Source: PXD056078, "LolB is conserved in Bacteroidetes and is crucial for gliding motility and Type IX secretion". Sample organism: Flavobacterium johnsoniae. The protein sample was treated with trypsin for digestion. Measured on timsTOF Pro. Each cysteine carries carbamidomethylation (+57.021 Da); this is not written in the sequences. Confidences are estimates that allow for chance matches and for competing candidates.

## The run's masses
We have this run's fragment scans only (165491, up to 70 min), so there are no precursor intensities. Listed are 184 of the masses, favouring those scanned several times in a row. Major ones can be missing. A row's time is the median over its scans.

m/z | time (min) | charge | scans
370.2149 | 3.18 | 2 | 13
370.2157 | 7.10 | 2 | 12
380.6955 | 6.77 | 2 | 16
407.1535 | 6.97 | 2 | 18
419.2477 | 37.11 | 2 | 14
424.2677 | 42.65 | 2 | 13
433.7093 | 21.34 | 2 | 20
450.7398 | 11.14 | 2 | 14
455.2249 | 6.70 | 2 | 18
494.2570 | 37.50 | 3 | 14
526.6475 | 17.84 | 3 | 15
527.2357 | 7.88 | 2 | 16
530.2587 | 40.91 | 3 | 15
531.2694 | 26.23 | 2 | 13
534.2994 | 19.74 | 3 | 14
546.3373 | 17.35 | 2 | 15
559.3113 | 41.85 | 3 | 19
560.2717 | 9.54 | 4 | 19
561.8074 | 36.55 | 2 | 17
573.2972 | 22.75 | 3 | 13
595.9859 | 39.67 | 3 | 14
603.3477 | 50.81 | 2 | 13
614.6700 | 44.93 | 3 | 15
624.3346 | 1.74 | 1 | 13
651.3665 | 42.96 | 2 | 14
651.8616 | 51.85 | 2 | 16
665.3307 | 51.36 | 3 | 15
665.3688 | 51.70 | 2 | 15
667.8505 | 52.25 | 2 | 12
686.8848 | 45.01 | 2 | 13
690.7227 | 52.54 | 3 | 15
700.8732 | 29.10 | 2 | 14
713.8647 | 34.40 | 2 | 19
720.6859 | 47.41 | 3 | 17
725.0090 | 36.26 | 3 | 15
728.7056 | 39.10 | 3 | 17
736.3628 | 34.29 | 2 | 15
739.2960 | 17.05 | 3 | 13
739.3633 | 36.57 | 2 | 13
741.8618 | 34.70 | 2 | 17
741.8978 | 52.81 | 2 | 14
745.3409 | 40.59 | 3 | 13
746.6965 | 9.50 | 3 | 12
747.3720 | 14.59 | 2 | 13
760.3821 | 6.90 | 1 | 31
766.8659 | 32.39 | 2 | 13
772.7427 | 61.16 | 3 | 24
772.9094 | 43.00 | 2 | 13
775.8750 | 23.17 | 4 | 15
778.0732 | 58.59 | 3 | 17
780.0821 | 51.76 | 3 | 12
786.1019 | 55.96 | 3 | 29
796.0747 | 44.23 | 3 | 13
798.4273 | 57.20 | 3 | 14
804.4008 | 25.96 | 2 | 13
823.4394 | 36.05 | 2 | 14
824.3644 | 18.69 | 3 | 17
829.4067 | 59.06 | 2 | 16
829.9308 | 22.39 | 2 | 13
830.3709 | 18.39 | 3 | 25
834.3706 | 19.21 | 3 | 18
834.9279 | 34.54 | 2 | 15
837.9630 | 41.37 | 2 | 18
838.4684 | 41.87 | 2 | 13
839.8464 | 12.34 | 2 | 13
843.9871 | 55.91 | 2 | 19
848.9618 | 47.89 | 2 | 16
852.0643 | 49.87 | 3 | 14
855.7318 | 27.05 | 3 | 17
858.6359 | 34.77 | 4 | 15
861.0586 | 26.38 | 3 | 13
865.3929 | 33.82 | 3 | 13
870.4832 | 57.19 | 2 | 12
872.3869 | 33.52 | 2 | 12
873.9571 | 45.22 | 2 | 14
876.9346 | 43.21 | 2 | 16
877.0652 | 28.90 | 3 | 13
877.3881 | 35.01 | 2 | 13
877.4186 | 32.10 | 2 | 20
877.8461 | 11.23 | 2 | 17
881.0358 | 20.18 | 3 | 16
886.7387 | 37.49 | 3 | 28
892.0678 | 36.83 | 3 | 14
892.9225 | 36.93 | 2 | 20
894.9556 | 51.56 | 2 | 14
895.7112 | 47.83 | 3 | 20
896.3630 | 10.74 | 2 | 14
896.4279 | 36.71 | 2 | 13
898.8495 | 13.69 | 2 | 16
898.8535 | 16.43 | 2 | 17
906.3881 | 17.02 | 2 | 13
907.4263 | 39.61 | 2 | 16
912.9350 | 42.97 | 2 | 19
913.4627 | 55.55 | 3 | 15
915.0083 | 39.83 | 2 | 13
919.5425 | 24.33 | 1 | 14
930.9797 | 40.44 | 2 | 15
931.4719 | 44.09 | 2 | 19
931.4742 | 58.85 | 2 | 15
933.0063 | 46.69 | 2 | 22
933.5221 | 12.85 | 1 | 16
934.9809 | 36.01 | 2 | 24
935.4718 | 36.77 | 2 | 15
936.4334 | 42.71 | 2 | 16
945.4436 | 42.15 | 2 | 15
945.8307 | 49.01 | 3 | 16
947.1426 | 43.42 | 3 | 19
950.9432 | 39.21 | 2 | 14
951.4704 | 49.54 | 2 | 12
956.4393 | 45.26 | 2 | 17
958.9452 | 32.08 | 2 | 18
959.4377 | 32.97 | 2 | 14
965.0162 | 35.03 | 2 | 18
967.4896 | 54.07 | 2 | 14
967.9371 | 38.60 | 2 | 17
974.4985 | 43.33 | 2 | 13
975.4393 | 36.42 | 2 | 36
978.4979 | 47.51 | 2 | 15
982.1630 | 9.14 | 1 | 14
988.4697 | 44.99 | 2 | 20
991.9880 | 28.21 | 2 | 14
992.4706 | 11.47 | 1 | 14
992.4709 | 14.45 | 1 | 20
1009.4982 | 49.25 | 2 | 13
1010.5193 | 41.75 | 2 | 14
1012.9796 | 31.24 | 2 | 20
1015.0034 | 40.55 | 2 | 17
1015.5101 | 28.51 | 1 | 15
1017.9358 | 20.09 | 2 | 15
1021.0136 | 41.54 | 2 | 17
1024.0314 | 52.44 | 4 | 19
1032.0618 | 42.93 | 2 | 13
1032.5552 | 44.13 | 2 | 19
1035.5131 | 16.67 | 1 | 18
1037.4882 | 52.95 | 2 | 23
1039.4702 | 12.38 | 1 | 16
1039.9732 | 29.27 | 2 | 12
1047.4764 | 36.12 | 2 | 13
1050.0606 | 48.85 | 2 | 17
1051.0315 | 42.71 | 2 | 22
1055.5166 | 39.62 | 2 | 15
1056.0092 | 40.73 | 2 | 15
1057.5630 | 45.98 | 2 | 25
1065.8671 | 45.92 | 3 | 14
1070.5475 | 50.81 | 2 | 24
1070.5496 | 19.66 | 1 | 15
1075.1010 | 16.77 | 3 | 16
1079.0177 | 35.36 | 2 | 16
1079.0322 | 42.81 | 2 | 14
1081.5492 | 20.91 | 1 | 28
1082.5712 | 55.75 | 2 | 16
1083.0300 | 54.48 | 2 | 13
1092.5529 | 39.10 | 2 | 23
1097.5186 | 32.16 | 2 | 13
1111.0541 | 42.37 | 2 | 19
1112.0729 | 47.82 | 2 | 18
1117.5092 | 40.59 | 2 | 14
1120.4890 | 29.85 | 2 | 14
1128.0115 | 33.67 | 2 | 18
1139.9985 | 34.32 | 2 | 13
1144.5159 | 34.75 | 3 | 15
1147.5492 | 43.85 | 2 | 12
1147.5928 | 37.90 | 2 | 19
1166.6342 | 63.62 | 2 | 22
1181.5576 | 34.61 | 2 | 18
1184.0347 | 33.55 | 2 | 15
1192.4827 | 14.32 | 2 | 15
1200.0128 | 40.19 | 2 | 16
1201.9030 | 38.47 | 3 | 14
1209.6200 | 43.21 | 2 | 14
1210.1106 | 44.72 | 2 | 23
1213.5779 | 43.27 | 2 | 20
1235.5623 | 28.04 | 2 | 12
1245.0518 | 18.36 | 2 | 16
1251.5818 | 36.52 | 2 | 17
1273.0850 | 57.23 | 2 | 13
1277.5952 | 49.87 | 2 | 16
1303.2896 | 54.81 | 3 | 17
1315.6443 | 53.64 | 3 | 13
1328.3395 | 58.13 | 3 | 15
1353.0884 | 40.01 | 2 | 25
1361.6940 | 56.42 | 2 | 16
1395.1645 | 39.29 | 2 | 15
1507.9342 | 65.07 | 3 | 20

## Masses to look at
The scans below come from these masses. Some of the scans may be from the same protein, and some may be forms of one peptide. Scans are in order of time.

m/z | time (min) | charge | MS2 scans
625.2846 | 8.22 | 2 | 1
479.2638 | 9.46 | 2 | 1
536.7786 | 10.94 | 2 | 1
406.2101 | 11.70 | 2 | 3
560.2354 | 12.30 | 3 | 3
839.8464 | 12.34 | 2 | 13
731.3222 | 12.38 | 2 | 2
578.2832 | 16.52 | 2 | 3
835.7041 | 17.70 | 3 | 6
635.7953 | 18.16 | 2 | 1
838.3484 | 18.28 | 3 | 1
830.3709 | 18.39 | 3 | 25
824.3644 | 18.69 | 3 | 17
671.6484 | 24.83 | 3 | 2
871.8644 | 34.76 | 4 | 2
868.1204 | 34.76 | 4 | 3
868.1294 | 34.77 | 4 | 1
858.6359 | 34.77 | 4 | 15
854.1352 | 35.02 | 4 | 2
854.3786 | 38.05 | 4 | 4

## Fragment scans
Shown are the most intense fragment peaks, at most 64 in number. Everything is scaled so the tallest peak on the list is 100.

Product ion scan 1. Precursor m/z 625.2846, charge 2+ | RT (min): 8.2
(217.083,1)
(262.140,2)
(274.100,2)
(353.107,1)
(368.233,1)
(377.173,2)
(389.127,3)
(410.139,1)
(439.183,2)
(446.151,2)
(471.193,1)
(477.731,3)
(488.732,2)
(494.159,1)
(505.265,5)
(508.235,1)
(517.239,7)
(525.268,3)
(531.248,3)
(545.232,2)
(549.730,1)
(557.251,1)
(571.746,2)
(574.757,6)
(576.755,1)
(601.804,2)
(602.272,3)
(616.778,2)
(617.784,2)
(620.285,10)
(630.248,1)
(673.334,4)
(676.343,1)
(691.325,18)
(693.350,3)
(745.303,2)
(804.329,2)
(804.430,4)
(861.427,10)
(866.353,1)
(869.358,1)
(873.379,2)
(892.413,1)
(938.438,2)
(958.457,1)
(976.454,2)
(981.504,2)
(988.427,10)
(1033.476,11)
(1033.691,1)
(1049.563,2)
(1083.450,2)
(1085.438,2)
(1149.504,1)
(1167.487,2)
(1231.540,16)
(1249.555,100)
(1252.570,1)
First choice: TDGDGIADKDDK
P(correct): 0.99
Runners-up: none close
Protein: OmpA/MotB domain protein (Fjoh_0697, A5FM39)
Peak labels:
262.140 → y2
377.173 → y3
505.265 → y4
620.285 → y5
691.325 → y6
861.427 → y8
976.454 → y9
488.732 → y9 2+
1033.476 → y10
517.239 → y10 2+
574.757 → y11 2+
217.083 → b2
274.100 → b3
389.127 → b4
446.151 → b5
745.303 → b8
873.379 → b9
988.427 → b10
602.272 → y5-H2O
958.457 → y9-H2O
508.235 → y10-H2O 2+
1085.438 → b11-H2O
616.778 → precursor-NH3 2+
1249.555 → precursor

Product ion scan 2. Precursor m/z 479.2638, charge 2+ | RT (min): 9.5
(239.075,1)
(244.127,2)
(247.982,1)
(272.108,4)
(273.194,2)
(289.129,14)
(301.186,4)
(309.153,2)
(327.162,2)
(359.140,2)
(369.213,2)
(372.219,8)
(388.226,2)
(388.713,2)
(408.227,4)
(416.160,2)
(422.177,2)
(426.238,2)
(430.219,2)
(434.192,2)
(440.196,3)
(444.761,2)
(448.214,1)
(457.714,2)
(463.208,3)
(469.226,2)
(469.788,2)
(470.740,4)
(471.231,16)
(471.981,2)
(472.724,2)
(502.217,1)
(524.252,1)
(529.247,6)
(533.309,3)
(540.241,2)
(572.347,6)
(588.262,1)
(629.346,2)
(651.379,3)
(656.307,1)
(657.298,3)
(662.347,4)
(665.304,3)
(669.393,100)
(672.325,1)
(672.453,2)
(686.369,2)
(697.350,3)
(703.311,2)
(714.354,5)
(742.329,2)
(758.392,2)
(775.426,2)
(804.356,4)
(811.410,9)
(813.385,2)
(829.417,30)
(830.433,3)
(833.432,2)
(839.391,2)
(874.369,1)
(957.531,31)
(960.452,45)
First choice: KCPTVAGPK
P(correct): 0.99
Runners-up: none close
Protein: OmpA/MotB domain protein (Fjoh_0697, A5FM39)
Peak labels:
301.186 → y3
372.219 → y4
572.347 → y6
669.393 → y7
829.417 → y8
289.129 → b2
714.354 → b7
811.410 → b8
651.379 → y7-H2O
272.108 → b2-NH3
469.226 → b4-H2O
470.740 → precursor-NH3 2+
369.213 → internal PTVA

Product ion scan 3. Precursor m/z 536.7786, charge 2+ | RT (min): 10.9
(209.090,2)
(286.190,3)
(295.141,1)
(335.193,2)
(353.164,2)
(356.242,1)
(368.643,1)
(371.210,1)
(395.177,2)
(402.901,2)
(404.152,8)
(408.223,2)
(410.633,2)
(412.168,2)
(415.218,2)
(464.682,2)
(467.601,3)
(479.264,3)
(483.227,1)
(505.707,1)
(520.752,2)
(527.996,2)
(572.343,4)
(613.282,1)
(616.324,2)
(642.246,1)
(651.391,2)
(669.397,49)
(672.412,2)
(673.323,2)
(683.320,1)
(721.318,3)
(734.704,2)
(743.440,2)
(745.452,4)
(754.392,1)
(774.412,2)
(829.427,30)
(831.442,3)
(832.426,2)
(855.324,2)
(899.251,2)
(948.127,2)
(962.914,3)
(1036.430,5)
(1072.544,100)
Compared with scan 2, this peptide measures about 115.03 Da heavier. The peaks in common include that scan's y6, y7 and y8.
First choice: DKCPTVAGPK
P(correct): 0.70
Runners-up: none close
Protein: OmpA/MotB domain protein (Fjoh_0697, A5FM39), if the peptide is right
Peak labels:
572.343 → y6
669.397 → y7
829.427 → y8
415.218 → y8 2+
479.264 → y9 2+
651.391 → y7-H2O
683.320 → b6-H2O
1072.544 → precursor

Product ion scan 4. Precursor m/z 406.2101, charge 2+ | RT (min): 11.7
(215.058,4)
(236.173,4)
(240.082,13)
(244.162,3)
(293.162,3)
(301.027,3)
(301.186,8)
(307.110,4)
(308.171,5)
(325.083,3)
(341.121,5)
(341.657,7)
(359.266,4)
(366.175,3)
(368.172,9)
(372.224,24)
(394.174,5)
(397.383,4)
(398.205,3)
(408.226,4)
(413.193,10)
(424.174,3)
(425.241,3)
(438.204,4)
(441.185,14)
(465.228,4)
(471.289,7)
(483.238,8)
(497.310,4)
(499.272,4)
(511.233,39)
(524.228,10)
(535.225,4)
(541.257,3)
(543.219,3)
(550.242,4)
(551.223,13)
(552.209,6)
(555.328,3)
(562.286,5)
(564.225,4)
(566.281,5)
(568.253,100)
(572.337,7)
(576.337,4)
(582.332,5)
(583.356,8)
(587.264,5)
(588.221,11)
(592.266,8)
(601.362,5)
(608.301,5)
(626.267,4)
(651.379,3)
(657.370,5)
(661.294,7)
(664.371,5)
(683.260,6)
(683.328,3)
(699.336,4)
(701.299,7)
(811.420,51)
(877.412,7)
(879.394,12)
First choice: not identified

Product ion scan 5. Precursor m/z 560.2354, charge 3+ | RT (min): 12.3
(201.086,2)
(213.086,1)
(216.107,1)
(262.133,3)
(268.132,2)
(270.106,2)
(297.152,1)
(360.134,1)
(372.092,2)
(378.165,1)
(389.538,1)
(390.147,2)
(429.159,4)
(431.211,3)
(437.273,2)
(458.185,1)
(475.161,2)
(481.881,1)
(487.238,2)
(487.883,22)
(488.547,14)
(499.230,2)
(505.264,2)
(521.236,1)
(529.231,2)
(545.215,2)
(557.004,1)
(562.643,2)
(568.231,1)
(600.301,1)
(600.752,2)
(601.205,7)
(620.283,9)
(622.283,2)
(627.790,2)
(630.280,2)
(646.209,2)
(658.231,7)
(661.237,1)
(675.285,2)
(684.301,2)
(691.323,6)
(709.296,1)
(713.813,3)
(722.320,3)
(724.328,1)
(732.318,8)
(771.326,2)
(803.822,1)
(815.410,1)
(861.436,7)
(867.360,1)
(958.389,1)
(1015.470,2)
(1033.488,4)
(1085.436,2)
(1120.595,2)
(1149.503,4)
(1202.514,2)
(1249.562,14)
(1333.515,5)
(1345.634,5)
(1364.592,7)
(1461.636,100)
Relative to scan 1, this peptide measures about 429.13 Da heavier. Recurring here: scan 1's y4, y5, y6, y8 and y10. Shifted by that mass: scan 1's b2 to 646.209 (b6 here).
First choice: GCPDTDGDGIADKDDK
P(correct): 0.99
Runners-up: none close
Protein: OmpA/MotB domain protein (Fjoh_0697, A5FM39)
Peak labels:
505.264 → y4
620.283 → y5
691.323 → y6
861.436 → y8
431.211 → y8 2+
1033.488 → y10
1249.562 → y12
1364.592 → y13
1461.636 → y14
487.883 → y14 3+
646.209 → b6
360.134 → y3-NH3
1015.470 → y10-H2O
722.320 → y14-H2O 2+
213.086 → internal PD

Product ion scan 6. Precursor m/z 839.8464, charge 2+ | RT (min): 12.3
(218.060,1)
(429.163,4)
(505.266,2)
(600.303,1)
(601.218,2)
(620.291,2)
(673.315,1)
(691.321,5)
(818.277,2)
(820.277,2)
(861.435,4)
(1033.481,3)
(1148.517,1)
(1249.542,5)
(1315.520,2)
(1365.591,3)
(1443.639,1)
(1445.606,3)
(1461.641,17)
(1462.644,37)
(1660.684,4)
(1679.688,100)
The same neutral mass as scan 5, at another charge and at about the same time. The peaks in common include that scan's y4, y5, y6, y8, y10, y12 and y14.
First choice: GCPDTDGDGIADKDDK
P(correct): 0.99
Runners-up: none close
Protein: OmpA/MotB domain protein (Fjoh_0697, A5FM39)
Peak labels:
505.266 → y4
620.291 → y5
691.321 → y6
861.435 → y8
1033.481 → y10
1148.517 → y11
1249.542 → y12
1461.641 → y14
218.060 → b2
818.277 → b8
673.315 → y6-H2O
1443.639 → y14-H2O
429.163 → internal PDTD

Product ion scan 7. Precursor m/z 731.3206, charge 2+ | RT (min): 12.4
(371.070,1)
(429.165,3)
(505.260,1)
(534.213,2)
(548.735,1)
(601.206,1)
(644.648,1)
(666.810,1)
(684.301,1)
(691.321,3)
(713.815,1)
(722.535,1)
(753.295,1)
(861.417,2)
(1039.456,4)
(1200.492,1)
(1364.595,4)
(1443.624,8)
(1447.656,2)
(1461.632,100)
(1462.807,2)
Against scan 1, this peptide measures about 212.07 Da heavier. The peaks in common include scan 1's y4, y6 and y8. Moved by the same mass: that scan's b2 to 429.165 (b4 here), b4 to 601.206 (b6 here), b10 to 1200.492 (b12 here).
First choice: PDTDGDGIADKDDK
P(correct): 0.90
Runners-up: none close
Protein: OmpA/MotB domain protein (Fjoh_0697, A5FM39)
Peak labels:
505.260 → y4
691.321 → y6
861.417 → y8
1364.595 → y13
429.165 → b4
601.206 → b6
1200.492 → b12
753.295 → b8-H2O
1461.632 → precursor

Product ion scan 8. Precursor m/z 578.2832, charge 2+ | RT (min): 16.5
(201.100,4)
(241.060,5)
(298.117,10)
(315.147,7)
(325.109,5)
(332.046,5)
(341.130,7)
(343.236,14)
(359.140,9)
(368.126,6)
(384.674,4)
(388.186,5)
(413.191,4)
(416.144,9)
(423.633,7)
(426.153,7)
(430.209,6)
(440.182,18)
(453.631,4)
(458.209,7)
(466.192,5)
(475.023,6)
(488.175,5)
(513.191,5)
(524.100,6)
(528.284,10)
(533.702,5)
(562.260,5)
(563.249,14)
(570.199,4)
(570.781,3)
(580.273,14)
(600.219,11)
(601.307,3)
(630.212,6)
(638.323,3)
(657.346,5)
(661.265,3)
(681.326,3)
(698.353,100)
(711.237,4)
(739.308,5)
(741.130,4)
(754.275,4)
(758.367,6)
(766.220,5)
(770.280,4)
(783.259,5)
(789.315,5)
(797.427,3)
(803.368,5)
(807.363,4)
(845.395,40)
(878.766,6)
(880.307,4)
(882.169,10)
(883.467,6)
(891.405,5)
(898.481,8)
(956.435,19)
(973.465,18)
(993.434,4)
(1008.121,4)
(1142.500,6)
First choice: CPTVPGPASNR
P(correct): 0.75
Runners-up: none close
Protein: OmpA/MotB domain protein (Fjoh_0697, A5FM39), if the peptide is right
Peak labels:
601.307 → y6
698.353 → y7
797.427 → y8
898.481 → y9
359.140 → b3
458.209 → b4
430.209 → y4-NH3
681.326 → y7-NH3
341.130 → b3-H2O

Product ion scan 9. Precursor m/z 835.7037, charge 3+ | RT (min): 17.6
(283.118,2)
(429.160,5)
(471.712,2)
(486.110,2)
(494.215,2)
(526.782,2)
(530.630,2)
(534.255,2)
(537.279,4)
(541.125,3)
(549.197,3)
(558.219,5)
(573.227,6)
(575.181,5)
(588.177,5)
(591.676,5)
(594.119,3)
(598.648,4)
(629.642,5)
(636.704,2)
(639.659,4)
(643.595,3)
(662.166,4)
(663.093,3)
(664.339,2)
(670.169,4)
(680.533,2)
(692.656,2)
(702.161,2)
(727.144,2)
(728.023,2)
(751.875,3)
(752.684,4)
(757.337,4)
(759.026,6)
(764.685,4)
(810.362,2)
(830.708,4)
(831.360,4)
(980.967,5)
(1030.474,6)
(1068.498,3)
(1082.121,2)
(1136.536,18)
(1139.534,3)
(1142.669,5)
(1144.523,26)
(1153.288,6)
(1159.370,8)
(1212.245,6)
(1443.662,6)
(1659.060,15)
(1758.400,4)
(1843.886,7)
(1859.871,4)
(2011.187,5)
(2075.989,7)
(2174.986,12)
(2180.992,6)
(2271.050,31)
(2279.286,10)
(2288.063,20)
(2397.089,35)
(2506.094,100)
First choice: GCP(ox)DTDGDGIADKDDKCPTVAGPK
P(correct): 0.30
Runners-up: none close
Protein: OmpA/MotB domain protein (Fjoh_0697, A5FM39), if the peptide is right
Peak labels:
1843.886 → y18
1030.474 → y20 2+
2174.986 → y21
1144.523 → y22 2+

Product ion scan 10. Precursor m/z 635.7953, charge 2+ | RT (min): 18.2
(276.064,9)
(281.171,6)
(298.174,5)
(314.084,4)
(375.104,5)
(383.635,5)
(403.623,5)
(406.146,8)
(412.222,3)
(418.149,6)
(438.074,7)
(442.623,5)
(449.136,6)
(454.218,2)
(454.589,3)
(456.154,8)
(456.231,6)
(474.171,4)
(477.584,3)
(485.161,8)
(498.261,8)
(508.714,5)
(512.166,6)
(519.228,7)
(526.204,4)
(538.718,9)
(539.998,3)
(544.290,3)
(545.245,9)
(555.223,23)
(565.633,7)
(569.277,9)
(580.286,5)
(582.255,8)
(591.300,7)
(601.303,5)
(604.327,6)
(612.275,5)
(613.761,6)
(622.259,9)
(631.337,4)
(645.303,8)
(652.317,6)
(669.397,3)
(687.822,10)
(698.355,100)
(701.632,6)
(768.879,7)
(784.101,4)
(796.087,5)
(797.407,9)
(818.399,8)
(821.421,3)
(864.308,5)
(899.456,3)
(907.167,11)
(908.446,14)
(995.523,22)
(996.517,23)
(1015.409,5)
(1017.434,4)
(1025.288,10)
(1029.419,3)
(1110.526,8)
First choice: DCPTVPGPASNR
P(correct): 0.90
Runners-up: none close
Protein: OmpA/MotB domain protein (Fjoh_0697, A5FM39)
Peak labels:
601.303 → y6
698.355 → y7
995.523 → y10
498.261 → y10 2+
276.064 → b2
569.277 → y11-H2O 2+
456.154 → b4-H2O
555.223 → b5-H2O
298.174 → internal PTV

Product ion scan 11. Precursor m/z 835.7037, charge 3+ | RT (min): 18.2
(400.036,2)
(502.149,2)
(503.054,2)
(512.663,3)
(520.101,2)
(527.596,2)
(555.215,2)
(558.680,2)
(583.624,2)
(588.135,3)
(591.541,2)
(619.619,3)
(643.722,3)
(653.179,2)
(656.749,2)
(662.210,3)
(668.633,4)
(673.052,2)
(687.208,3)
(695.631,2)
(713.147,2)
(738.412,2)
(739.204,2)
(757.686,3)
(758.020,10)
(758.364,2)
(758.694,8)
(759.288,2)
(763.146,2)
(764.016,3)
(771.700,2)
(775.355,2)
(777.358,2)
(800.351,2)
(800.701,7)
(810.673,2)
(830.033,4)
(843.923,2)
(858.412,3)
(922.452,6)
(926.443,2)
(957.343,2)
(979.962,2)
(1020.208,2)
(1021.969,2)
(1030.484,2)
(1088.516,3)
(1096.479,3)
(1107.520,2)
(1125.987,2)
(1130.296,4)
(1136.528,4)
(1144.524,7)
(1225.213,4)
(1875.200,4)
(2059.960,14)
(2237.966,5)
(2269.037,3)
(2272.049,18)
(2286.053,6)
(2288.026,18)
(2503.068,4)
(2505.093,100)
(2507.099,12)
First choice: GCP(ox)DTDGDGIADKDDKCPTVAGPK
P(correct): 0.40
Runners-up: none close
Protein: OmpA/MotB domain protein (Fjoh_0697, A5FM39), if the peptide is right
Peak labels:
922.452 → y18 2+
979.962 → y19 2+
2059.960 → y20
1030.484 → y20 2+
2288.026 → y22
1144.524 → y22 2+
662.210 → b6
1021.969 → y20-NH3 2+
830.033 → precursor-NH3 3+
2505.093 → precursor

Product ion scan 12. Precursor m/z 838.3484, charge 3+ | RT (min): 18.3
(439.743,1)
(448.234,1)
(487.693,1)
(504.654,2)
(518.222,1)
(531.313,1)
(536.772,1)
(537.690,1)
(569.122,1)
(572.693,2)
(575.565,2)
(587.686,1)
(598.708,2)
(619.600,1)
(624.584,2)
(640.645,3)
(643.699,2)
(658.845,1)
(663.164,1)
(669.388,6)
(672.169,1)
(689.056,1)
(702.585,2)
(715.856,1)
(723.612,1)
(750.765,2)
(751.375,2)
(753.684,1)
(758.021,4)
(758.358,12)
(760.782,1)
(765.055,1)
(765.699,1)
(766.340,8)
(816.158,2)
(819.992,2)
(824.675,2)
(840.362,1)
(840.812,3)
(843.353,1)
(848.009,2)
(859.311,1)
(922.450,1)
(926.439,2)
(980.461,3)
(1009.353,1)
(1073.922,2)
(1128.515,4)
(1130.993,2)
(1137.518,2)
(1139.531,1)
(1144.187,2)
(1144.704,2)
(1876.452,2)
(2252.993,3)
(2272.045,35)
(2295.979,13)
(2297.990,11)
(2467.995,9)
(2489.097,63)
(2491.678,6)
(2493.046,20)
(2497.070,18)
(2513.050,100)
First choice: GCPDTDGDGIADKDDKCPTVAGPK + an aluminium ion in place of three protons (+23.958 Da) (site open)
P(correct): 0.40
Runners-up: none close
Protein: OmpA/MotB domain protein (Fjoh_0697, A5FM39), if the peptide is right
Peak labels:
669.388 → y7
536.772 → y10 2+
715.856 → y13 2+
751.375 → y14 2+
922.450 → y18 2+
2295.979 → y22
2513.050 → precursor

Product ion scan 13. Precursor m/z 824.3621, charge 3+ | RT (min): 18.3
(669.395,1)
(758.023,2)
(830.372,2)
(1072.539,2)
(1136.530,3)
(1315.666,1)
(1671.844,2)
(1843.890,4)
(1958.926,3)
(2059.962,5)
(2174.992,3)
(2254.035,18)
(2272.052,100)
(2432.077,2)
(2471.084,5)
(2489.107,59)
First choice: no reliable match

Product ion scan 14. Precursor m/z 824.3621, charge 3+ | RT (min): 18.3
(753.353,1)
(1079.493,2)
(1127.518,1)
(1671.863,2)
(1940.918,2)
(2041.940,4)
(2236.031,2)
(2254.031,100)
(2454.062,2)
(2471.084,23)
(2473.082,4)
First choice: unassigned

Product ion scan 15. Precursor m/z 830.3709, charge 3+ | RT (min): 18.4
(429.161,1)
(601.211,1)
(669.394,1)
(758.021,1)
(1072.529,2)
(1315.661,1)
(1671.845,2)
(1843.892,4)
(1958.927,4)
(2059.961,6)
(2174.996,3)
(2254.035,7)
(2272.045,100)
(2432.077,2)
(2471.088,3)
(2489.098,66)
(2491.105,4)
Against scan 5, this peptide measures about 810.41 Da heavier. Shifted by that mass: scan 5's y4 to 1315.661 (y12 here), y8 to 1671.845 (y16 here), y10 to 1843.892 (y18 here), y12 to 2059.961 (y20 here), y13 to 2174.996 (y21 here).
First choice: GCPDTDGDGIADKDDKCPTVAGPK
P(correct): 0.90
Runners-up: none close
Protein: OmpA/MotB domain protein (Fjoh_0697, A5FM39)
Peak labels:
669.394 → y7
1315.661 → y12
1671.845 → y16
1843.892 → y18
1958.927 → y19
2059.961 → y20
2174.996 → y21
2272.045 → y22
758.021 → y22 3+
2432.077 → y23
2254.035 → y22-H2O
2489.098 → precursor
429.161 → internal PDTD
601.211 → internal PDTDGD

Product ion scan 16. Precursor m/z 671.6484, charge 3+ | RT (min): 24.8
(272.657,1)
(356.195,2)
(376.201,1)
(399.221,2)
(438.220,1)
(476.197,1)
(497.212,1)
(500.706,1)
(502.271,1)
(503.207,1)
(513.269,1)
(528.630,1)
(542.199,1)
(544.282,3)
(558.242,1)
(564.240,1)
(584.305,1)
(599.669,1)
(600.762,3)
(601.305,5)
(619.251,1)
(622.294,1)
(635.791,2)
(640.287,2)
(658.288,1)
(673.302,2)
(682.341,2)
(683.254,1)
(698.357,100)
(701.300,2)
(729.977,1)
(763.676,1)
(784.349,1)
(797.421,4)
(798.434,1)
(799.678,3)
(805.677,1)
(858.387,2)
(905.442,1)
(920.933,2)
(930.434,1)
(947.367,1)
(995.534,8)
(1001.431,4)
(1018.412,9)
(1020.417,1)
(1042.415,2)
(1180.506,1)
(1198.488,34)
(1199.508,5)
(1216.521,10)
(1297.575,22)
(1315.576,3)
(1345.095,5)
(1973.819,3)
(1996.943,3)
Relative to scan 10, this peptide measures about 742.35 Da heavier. Recurring here: scan 10's y6, y7 and y10. Moved by the same mass: that scan's b2 to 1018.412 (b9 here).
First choice: GVLDKDDDCPTVPGPASNR
P(correct): 0.99
Runners-up: none close
Protein: OmpA/MotB domain protein (Fjoh_0697, A5FM39)
Peak labels:
376.201 → y3
544.282 → y5
601.305 → y6
698.357 → y7
797.421 → y8
399.221 → y8 2+
995.534 → y10
635.791 → y12 2+
858.387 → b8
1018.412 → b9
558.242 → b10 2+
1216.521 → b11
1315.576 → b12
658.288 → b12 2+
500.706 → b9-H2O 2+
1198.488 → b11-H2O
1199.508 → b11-NH3
1297.575 → b12-H2O

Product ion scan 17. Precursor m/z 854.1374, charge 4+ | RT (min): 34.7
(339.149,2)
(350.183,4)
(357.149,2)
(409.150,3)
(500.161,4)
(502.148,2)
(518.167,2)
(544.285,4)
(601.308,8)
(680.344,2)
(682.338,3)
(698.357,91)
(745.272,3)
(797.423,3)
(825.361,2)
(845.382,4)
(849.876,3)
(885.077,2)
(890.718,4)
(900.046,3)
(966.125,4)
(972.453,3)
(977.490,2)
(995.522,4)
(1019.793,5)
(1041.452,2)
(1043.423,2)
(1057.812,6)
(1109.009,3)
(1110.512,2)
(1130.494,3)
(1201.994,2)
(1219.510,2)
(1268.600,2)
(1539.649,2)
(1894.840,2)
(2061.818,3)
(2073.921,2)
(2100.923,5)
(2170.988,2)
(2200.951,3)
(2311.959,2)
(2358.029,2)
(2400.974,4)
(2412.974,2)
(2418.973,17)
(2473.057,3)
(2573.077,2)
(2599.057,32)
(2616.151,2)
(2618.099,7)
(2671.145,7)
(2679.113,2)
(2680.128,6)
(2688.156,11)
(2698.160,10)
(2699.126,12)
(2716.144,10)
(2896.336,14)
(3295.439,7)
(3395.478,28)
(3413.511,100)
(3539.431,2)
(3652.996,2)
First choice: ENGGCPFLD(-h2o)ADKDGVLDKDDDCPTVPGPASNR
P(correct): 0.15
Runners-up: ENGGCPFLDAD(-h2o)KDGVLDKDDDCPTVPGPASNR 0.10; ENGGCPFLDADKD(-h2o)GVLDKDDDCPTVPGPASNR 0.10
Protein: OmpA/MotB domain protein (Fjoh_0697, A5FM39), if the peptide is right
Peak labels, assuming the first:
544.285 → y5
601.308 → y6
698.357 → y7
797.423 → y8
995.522 → y10
2896.336 → y27
966.125 → y27 3+
518.167 → b5
1043.423 → b10
2418.973 → b22
2716.144 → b25
680.344 → y7-H2O
500.161 → b5-H2O
1539.649 → b15-H2O
2400.974 → b22-H2O
2599.057 → b24-H2O
2698.160 → b25-H2O
2699.126 → b25-NH3
2688.156 → a25
849.876 → precursor-NH3 4+
3413.511 → precursor

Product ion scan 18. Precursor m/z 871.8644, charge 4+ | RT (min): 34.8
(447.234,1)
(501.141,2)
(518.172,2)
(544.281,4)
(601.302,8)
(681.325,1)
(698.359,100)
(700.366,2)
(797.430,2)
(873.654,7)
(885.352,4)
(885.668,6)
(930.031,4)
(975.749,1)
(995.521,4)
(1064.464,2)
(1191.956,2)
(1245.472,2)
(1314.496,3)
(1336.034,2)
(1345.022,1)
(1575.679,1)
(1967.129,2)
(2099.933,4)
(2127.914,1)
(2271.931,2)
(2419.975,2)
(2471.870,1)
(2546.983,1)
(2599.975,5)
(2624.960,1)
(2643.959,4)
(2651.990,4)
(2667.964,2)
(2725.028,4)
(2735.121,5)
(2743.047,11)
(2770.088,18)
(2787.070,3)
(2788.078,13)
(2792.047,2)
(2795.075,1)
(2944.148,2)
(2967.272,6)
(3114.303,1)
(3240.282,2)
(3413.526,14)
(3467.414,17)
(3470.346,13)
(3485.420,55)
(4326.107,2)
First choice: ENGGCPFLDADKDGVLDKDDDCPTVPGPASNR plus an iron(III) ion in place of three protons (+52.911 Da), site not determined
P(correct): 0.40
Runners-up: none close
Protein: OmpA/MotB domain protein (Fjoh_0697, A5FM39), if the peptide is right
Peak labels:
447.234 → y4
544.281 → y5
601.302 → y6
698.359 → y7
797.430 → y8
995.521 → y10
1064.464 → y20 2+
2967.272 → y27
518.172 → b5
1245.472 → b22 2+
2787.070 → b25
681.325 → y7-NH3
501.141 → b5-NH3
2471.870 → b22-H2O
2770.088 → b25-NH3

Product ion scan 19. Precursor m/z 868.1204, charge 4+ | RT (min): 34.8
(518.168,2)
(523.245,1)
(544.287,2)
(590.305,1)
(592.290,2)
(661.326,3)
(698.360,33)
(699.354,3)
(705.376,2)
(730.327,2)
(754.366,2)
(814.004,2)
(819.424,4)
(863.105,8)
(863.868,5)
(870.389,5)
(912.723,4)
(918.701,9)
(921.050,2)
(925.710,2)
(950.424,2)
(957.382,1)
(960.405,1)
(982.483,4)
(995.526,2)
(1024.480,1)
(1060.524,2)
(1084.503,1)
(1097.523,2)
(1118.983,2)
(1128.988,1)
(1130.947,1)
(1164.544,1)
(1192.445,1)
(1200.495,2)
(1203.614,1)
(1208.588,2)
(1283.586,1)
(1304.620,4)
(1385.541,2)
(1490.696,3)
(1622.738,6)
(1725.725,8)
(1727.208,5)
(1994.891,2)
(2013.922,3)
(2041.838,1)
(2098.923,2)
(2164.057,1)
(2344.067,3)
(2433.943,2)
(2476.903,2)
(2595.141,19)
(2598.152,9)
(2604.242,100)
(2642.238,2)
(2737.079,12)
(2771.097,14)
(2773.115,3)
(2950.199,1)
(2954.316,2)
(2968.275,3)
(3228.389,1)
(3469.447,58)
First choice: ENGGCPFLDADKDGVLDKDDDCPTVPGPASNR with a calcium ion in place of two protons (+37.947 Da); the site is not settled
P(correct): 0.40
Runners-up: none close
Protein: OmpA/MotB domain protein (Fjoh_0697, A5FM39), if the peptide is right
Peak labels:
544.287 → y5
698.360 → y7
995.526 → y10
2595.141 → y24
518.168 → b5
863.868 → b16 2+
1725.725 → y16-H2O
1994.891 → y19-H2O

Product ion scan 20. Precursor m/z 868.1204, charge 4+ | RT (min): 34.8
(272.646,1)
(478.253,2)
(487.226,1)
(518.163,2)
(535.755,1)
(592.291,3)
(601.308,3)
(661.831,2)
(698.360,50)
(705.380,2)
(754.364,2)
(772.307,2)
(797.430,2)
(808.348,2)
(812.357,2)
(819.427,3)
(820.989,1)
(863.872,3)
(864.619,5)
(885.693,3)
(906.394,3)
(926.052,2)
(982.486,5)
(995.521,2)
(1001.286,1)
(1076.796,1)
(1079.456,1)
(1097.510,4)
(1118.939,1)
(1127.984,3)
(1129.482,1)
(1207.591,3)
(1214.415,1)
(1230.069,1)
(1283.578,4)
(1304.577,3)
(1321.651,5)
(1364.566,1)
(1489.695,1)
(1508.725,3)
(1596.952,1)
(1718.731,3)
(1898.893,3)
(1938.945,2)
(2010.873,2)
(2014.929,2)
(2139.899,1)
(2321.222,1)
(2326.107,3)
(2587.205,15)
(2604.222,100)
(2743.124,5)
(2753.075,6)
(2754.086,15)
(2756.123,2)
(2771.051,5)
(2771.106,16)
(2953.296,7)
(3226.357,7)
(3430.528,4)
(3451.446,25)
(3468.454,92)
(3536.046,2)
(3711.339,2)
First choice: ENGGCPFLDADKDGVLDKDDDCPTVPGPASNR and a calcium ion in place of two protons (+37.947 Da), position not fixed by the fragments
P(correct): 0.40
Runners-up: none close
Protein: OmpA/MotB domain protein (Fjoh_0697, A5FM39), if the peptide is right
Peak labels:
272.646 → y5 2+
601.308 → y6
698.360 → y7
797.430 → y8
995.521 → y10
3226.357 → y30
518.163 → b5
1304.577 → b12
772.307 → b21 3+
2754.086 → b25-H2O
863.872 → precursor-NH3 4+

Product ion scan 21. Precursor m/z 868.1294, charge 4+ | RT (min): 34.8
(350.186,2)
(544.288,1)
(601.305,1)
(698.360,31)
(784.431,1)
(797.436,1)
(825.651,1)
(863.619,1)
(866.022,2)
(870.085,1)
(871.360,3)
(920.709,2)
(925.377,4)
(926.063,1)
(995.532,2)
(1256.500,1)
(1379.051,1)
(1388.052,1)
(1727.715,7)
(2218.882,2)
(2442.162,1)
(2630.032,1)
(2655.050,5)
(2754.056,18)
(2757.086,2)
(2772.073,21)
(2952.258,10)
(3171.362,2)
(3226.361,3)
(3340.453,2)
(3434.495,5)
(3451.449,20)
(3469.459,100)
First choice: ENGGCPFLDADKDGVLDKDDDCPTVPGPASNR with a potassium ion in place of a proton (+37.956 Da) (unlocalised)
P(correct): 0.40
Runners-up: none close
Protein: OmpA/MotB domain protein (Fjoh_0697, A5FM39), if the peptide is right
Peak labels:
544.288 → y5
601.305 → y6
698.360 → y7
797.436 → y8
995.532 → y10
2442.162 → y23
2952.258 → y27
3226.361 → y30
3340.453 → y31
825.651 → b22 3+
2772.073 → b25
2655.050 → b24-H2O
2754.056 → b25-H2O
863.619 → precursor-H2O 4+
3469.459 → precursor

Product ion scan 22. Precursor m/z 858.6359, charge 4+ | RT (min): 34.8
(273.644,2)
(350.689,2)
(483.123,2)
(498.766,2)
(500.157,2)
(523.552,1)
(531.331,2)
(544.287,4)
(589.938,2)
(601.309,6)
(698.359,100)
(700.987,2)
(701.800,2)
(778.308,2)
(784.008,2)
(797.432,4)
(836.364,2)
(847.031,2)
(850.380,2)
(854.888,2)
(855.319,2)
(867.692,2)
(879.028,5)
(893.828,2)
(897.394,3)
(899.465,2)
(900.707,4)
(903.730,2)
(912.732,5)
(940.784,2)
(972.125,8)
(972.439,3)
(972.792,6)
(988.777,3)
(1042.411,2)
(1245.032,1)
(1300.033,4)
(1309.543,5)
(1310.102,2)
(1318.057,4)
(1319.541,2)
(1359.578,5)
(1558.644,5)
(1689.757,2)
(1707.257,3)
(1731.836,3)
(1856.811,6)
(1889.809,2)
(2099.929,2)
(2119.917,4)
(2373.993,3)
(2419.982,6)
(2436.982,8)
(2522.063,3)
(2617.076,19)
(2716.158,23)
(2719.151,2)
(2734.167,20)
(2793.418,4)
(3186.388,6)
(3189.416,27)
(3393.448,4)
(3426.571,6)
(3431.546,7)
Relative to scan 16, this peptide measures about 1418.59 Da heavier. The peaks in common include that scan's y5, y6, y7 and y8. Moved by the same mass: that scan's b9 to 2436.982 (b22 here), b12 to 2734.167 (b25 here).
First choice: ENGGCPFLDADKDGVLDKDDDCPTVPGPASNR
P(correct): 0.60
Runners-up: none close
Protein: OmpA/MotB domain protein (Fjoh_0697, A5FM39), if the peptide is right
Peak labels:
544.287 → y5
601.309 → y6
698.359 → y7
797.432 → y8
1856.811 → y17
972.125 → y27 3+
2436.982 → b22
1318.057 → b24 2+
879.028 → b24 3+
2734.167 → b25
500.157 → b5-H2O
1558.644 → b15-NH3
836.364 → b16-NH3 2+
2419.982 → b22-NH3
2617.076 → b24-H2O
1309.543 → b24-NH3 2+
2716.158 → b25-H2O

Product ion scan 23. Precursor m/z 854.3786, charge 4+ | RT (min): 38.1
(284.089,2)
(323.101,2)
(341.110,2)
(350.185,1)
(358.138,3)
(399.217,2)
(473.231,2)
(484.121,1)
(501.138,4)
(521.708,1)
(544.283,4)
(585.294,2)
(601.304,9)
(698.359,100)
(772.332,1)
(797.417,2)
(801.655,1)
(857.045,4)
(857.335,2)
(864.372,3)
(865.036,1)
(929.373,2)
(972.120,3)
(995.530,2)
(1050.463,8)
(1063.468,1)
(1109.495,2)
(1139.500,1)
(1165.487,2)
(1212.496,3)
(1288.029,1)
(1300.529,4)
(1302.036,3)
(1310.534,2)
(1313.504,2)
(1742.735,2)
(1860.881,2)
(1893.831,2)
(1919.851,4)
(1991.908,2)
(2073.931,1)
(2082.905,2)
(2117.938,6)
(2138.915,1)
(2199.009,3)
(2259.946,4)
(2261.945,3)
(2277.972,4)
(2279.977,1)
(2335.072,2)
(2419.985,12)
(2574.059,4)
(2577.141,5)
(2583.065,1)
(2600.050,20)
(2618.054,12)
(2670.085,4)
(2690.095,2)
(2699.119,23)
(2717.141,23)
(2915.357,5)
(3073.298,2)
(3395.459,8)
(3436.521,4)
First choice: EN(-nh3)GGCPFLDADKDGVLDKDDDCPTVPGPASNR
P(correct): 0.35
Runners-up: none close
Protein: OmpA/MotB domain protein (Fjoh_0697, A5FM39), if the peptide is right
Peak labels:
544.283 → y5
601.304 → y6
698.359 → y7
797.417 → y8
399.217 → y8 2+
995.530 → y10
972.120 → y27 3+
1063.468 → y30 3+
284.089 → b3
341.110 → b4
501.138 → b5
2259.946 → b21
2419.985 → b22
2618.054 → b24
2717.141 → b25
323.101 → b4-H2O
484.121 → b5-NH3
2600.050 → b24-H2O
1300.529 → b24-H2O 2+
2699.119 → b25-H2O

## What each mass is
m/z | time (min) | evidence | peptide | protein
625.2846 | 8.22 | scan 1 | TDGDGIADKDDK | OmpA/MotB domain protein (A5FM39)
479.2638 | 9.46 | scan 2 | KCPTVAGPK | OmpA/MotB domain protein (A5FM39)
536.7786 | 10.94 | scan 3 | DKCPTVAGPK (uncertain) | OmpA/MotB domain protein (A5FM39), if the peptide is right
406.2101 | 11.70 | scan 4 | unassigned | -
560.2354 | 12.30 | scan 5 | GCPDTDGDGIADKDDK | OmpA/MotB domain protein (A5FM39)
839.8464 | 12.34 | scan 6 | GCPDTDGDGIADKDDK | OmpA/MotB domain protein (A5FM39)
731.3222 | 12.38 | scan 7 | PDTDGDGIADKDDK | OmpA/MotB domain protein (A5FM39)
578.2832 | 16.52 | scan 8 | CPTVPGPASNR (uncertain) | OmpA/MotB domain protein (A5FM39), if the peptide is right
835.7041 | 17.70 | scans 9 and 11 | GCP(ox)DTDGDGIADKDDKCPTVAGPK (only a guess) | OmpA/MotB domain protein (A5FM39), if the peptide is right
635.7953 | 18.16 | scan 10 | DCPTVPGPASNR | OmpA/MotB domain protein (A5FM39)
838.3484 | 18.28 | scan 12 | GCPDTDGDGIADKDDKCPTVAGPK + an aluminium ion in place of three protons (+23.958 Da) (site open) (only a guess) | OmpA/MotB domain protein (A5FM39), if the peptide is right
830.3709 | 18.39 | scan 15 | GCPDTDGDGIADKDDKCPTVAGPK | OmpA/MotB domain protein (A5FM39)
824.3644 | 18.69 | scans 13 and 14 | unassigned | -
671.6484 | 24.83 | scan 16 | GVLDKDDDCPTVPGPASNR | OmpA/MotB domain protein (A5FM39)
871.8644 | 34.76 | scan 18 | ENGGCPFLDADKDGVLDKDDDCPTVPGPASNR + an iron(III) ion in place of three protons (+52.911 Da) (site open) (only a guess) | OmpA/MotB domain protein (A5FM39), if the peptide is right
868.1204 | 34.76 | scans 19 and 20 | ENGGCPFLDADKDGVLDKDDDCPTVPGPASNR with a calcium ion in place of two protons (+37.947 Da); the site is not settled (only a guess) | OmpA/MotB domain protein (A5FM39), if the peptide is right
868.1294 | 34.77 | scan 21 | ENGGCPFLDADKDGVLDKDDDCPTVPGPASNR with a potassium ion in place of a proton (+37.956 Da); the site is not settled (only a guess) | OmpA/MotB domain protein (A5FM39), if the peptide is right
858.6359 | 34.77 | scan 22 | ENGGCPFLDADKDGVLDKDDDCPTVPGPASNR (uncertain) | OmpA/MotB domain protein (A5FM39), if the peptide is right
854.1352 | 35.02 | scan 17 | ENGGCPFLD(-h2o)ADKDGVLDKDDDCPTVPGPASNR (only a guess) | OmpA/MotB domain protein (A5FM39), if the peptide is right
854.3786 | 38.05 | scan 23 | EN(-nh3)GGCPFLDADKDGVLDKDDDCPTVPGPASNR (only a guess) | OmpA/MotB domain protein (A5FM39), if the peptide is right

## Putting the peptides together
- Scans 1, 2, 5, 6, 7, 10, 15 and 16: 7 peptides of OmpA/MotB domain protein (Fjoh_0697, A5FM39). These scans cover residues 298-321 and 335-353 of its 487 residues. Scans 3, 8, 9, 11, 12, 17, 18, 19, 20, 21, 22 and 23 may belong here too.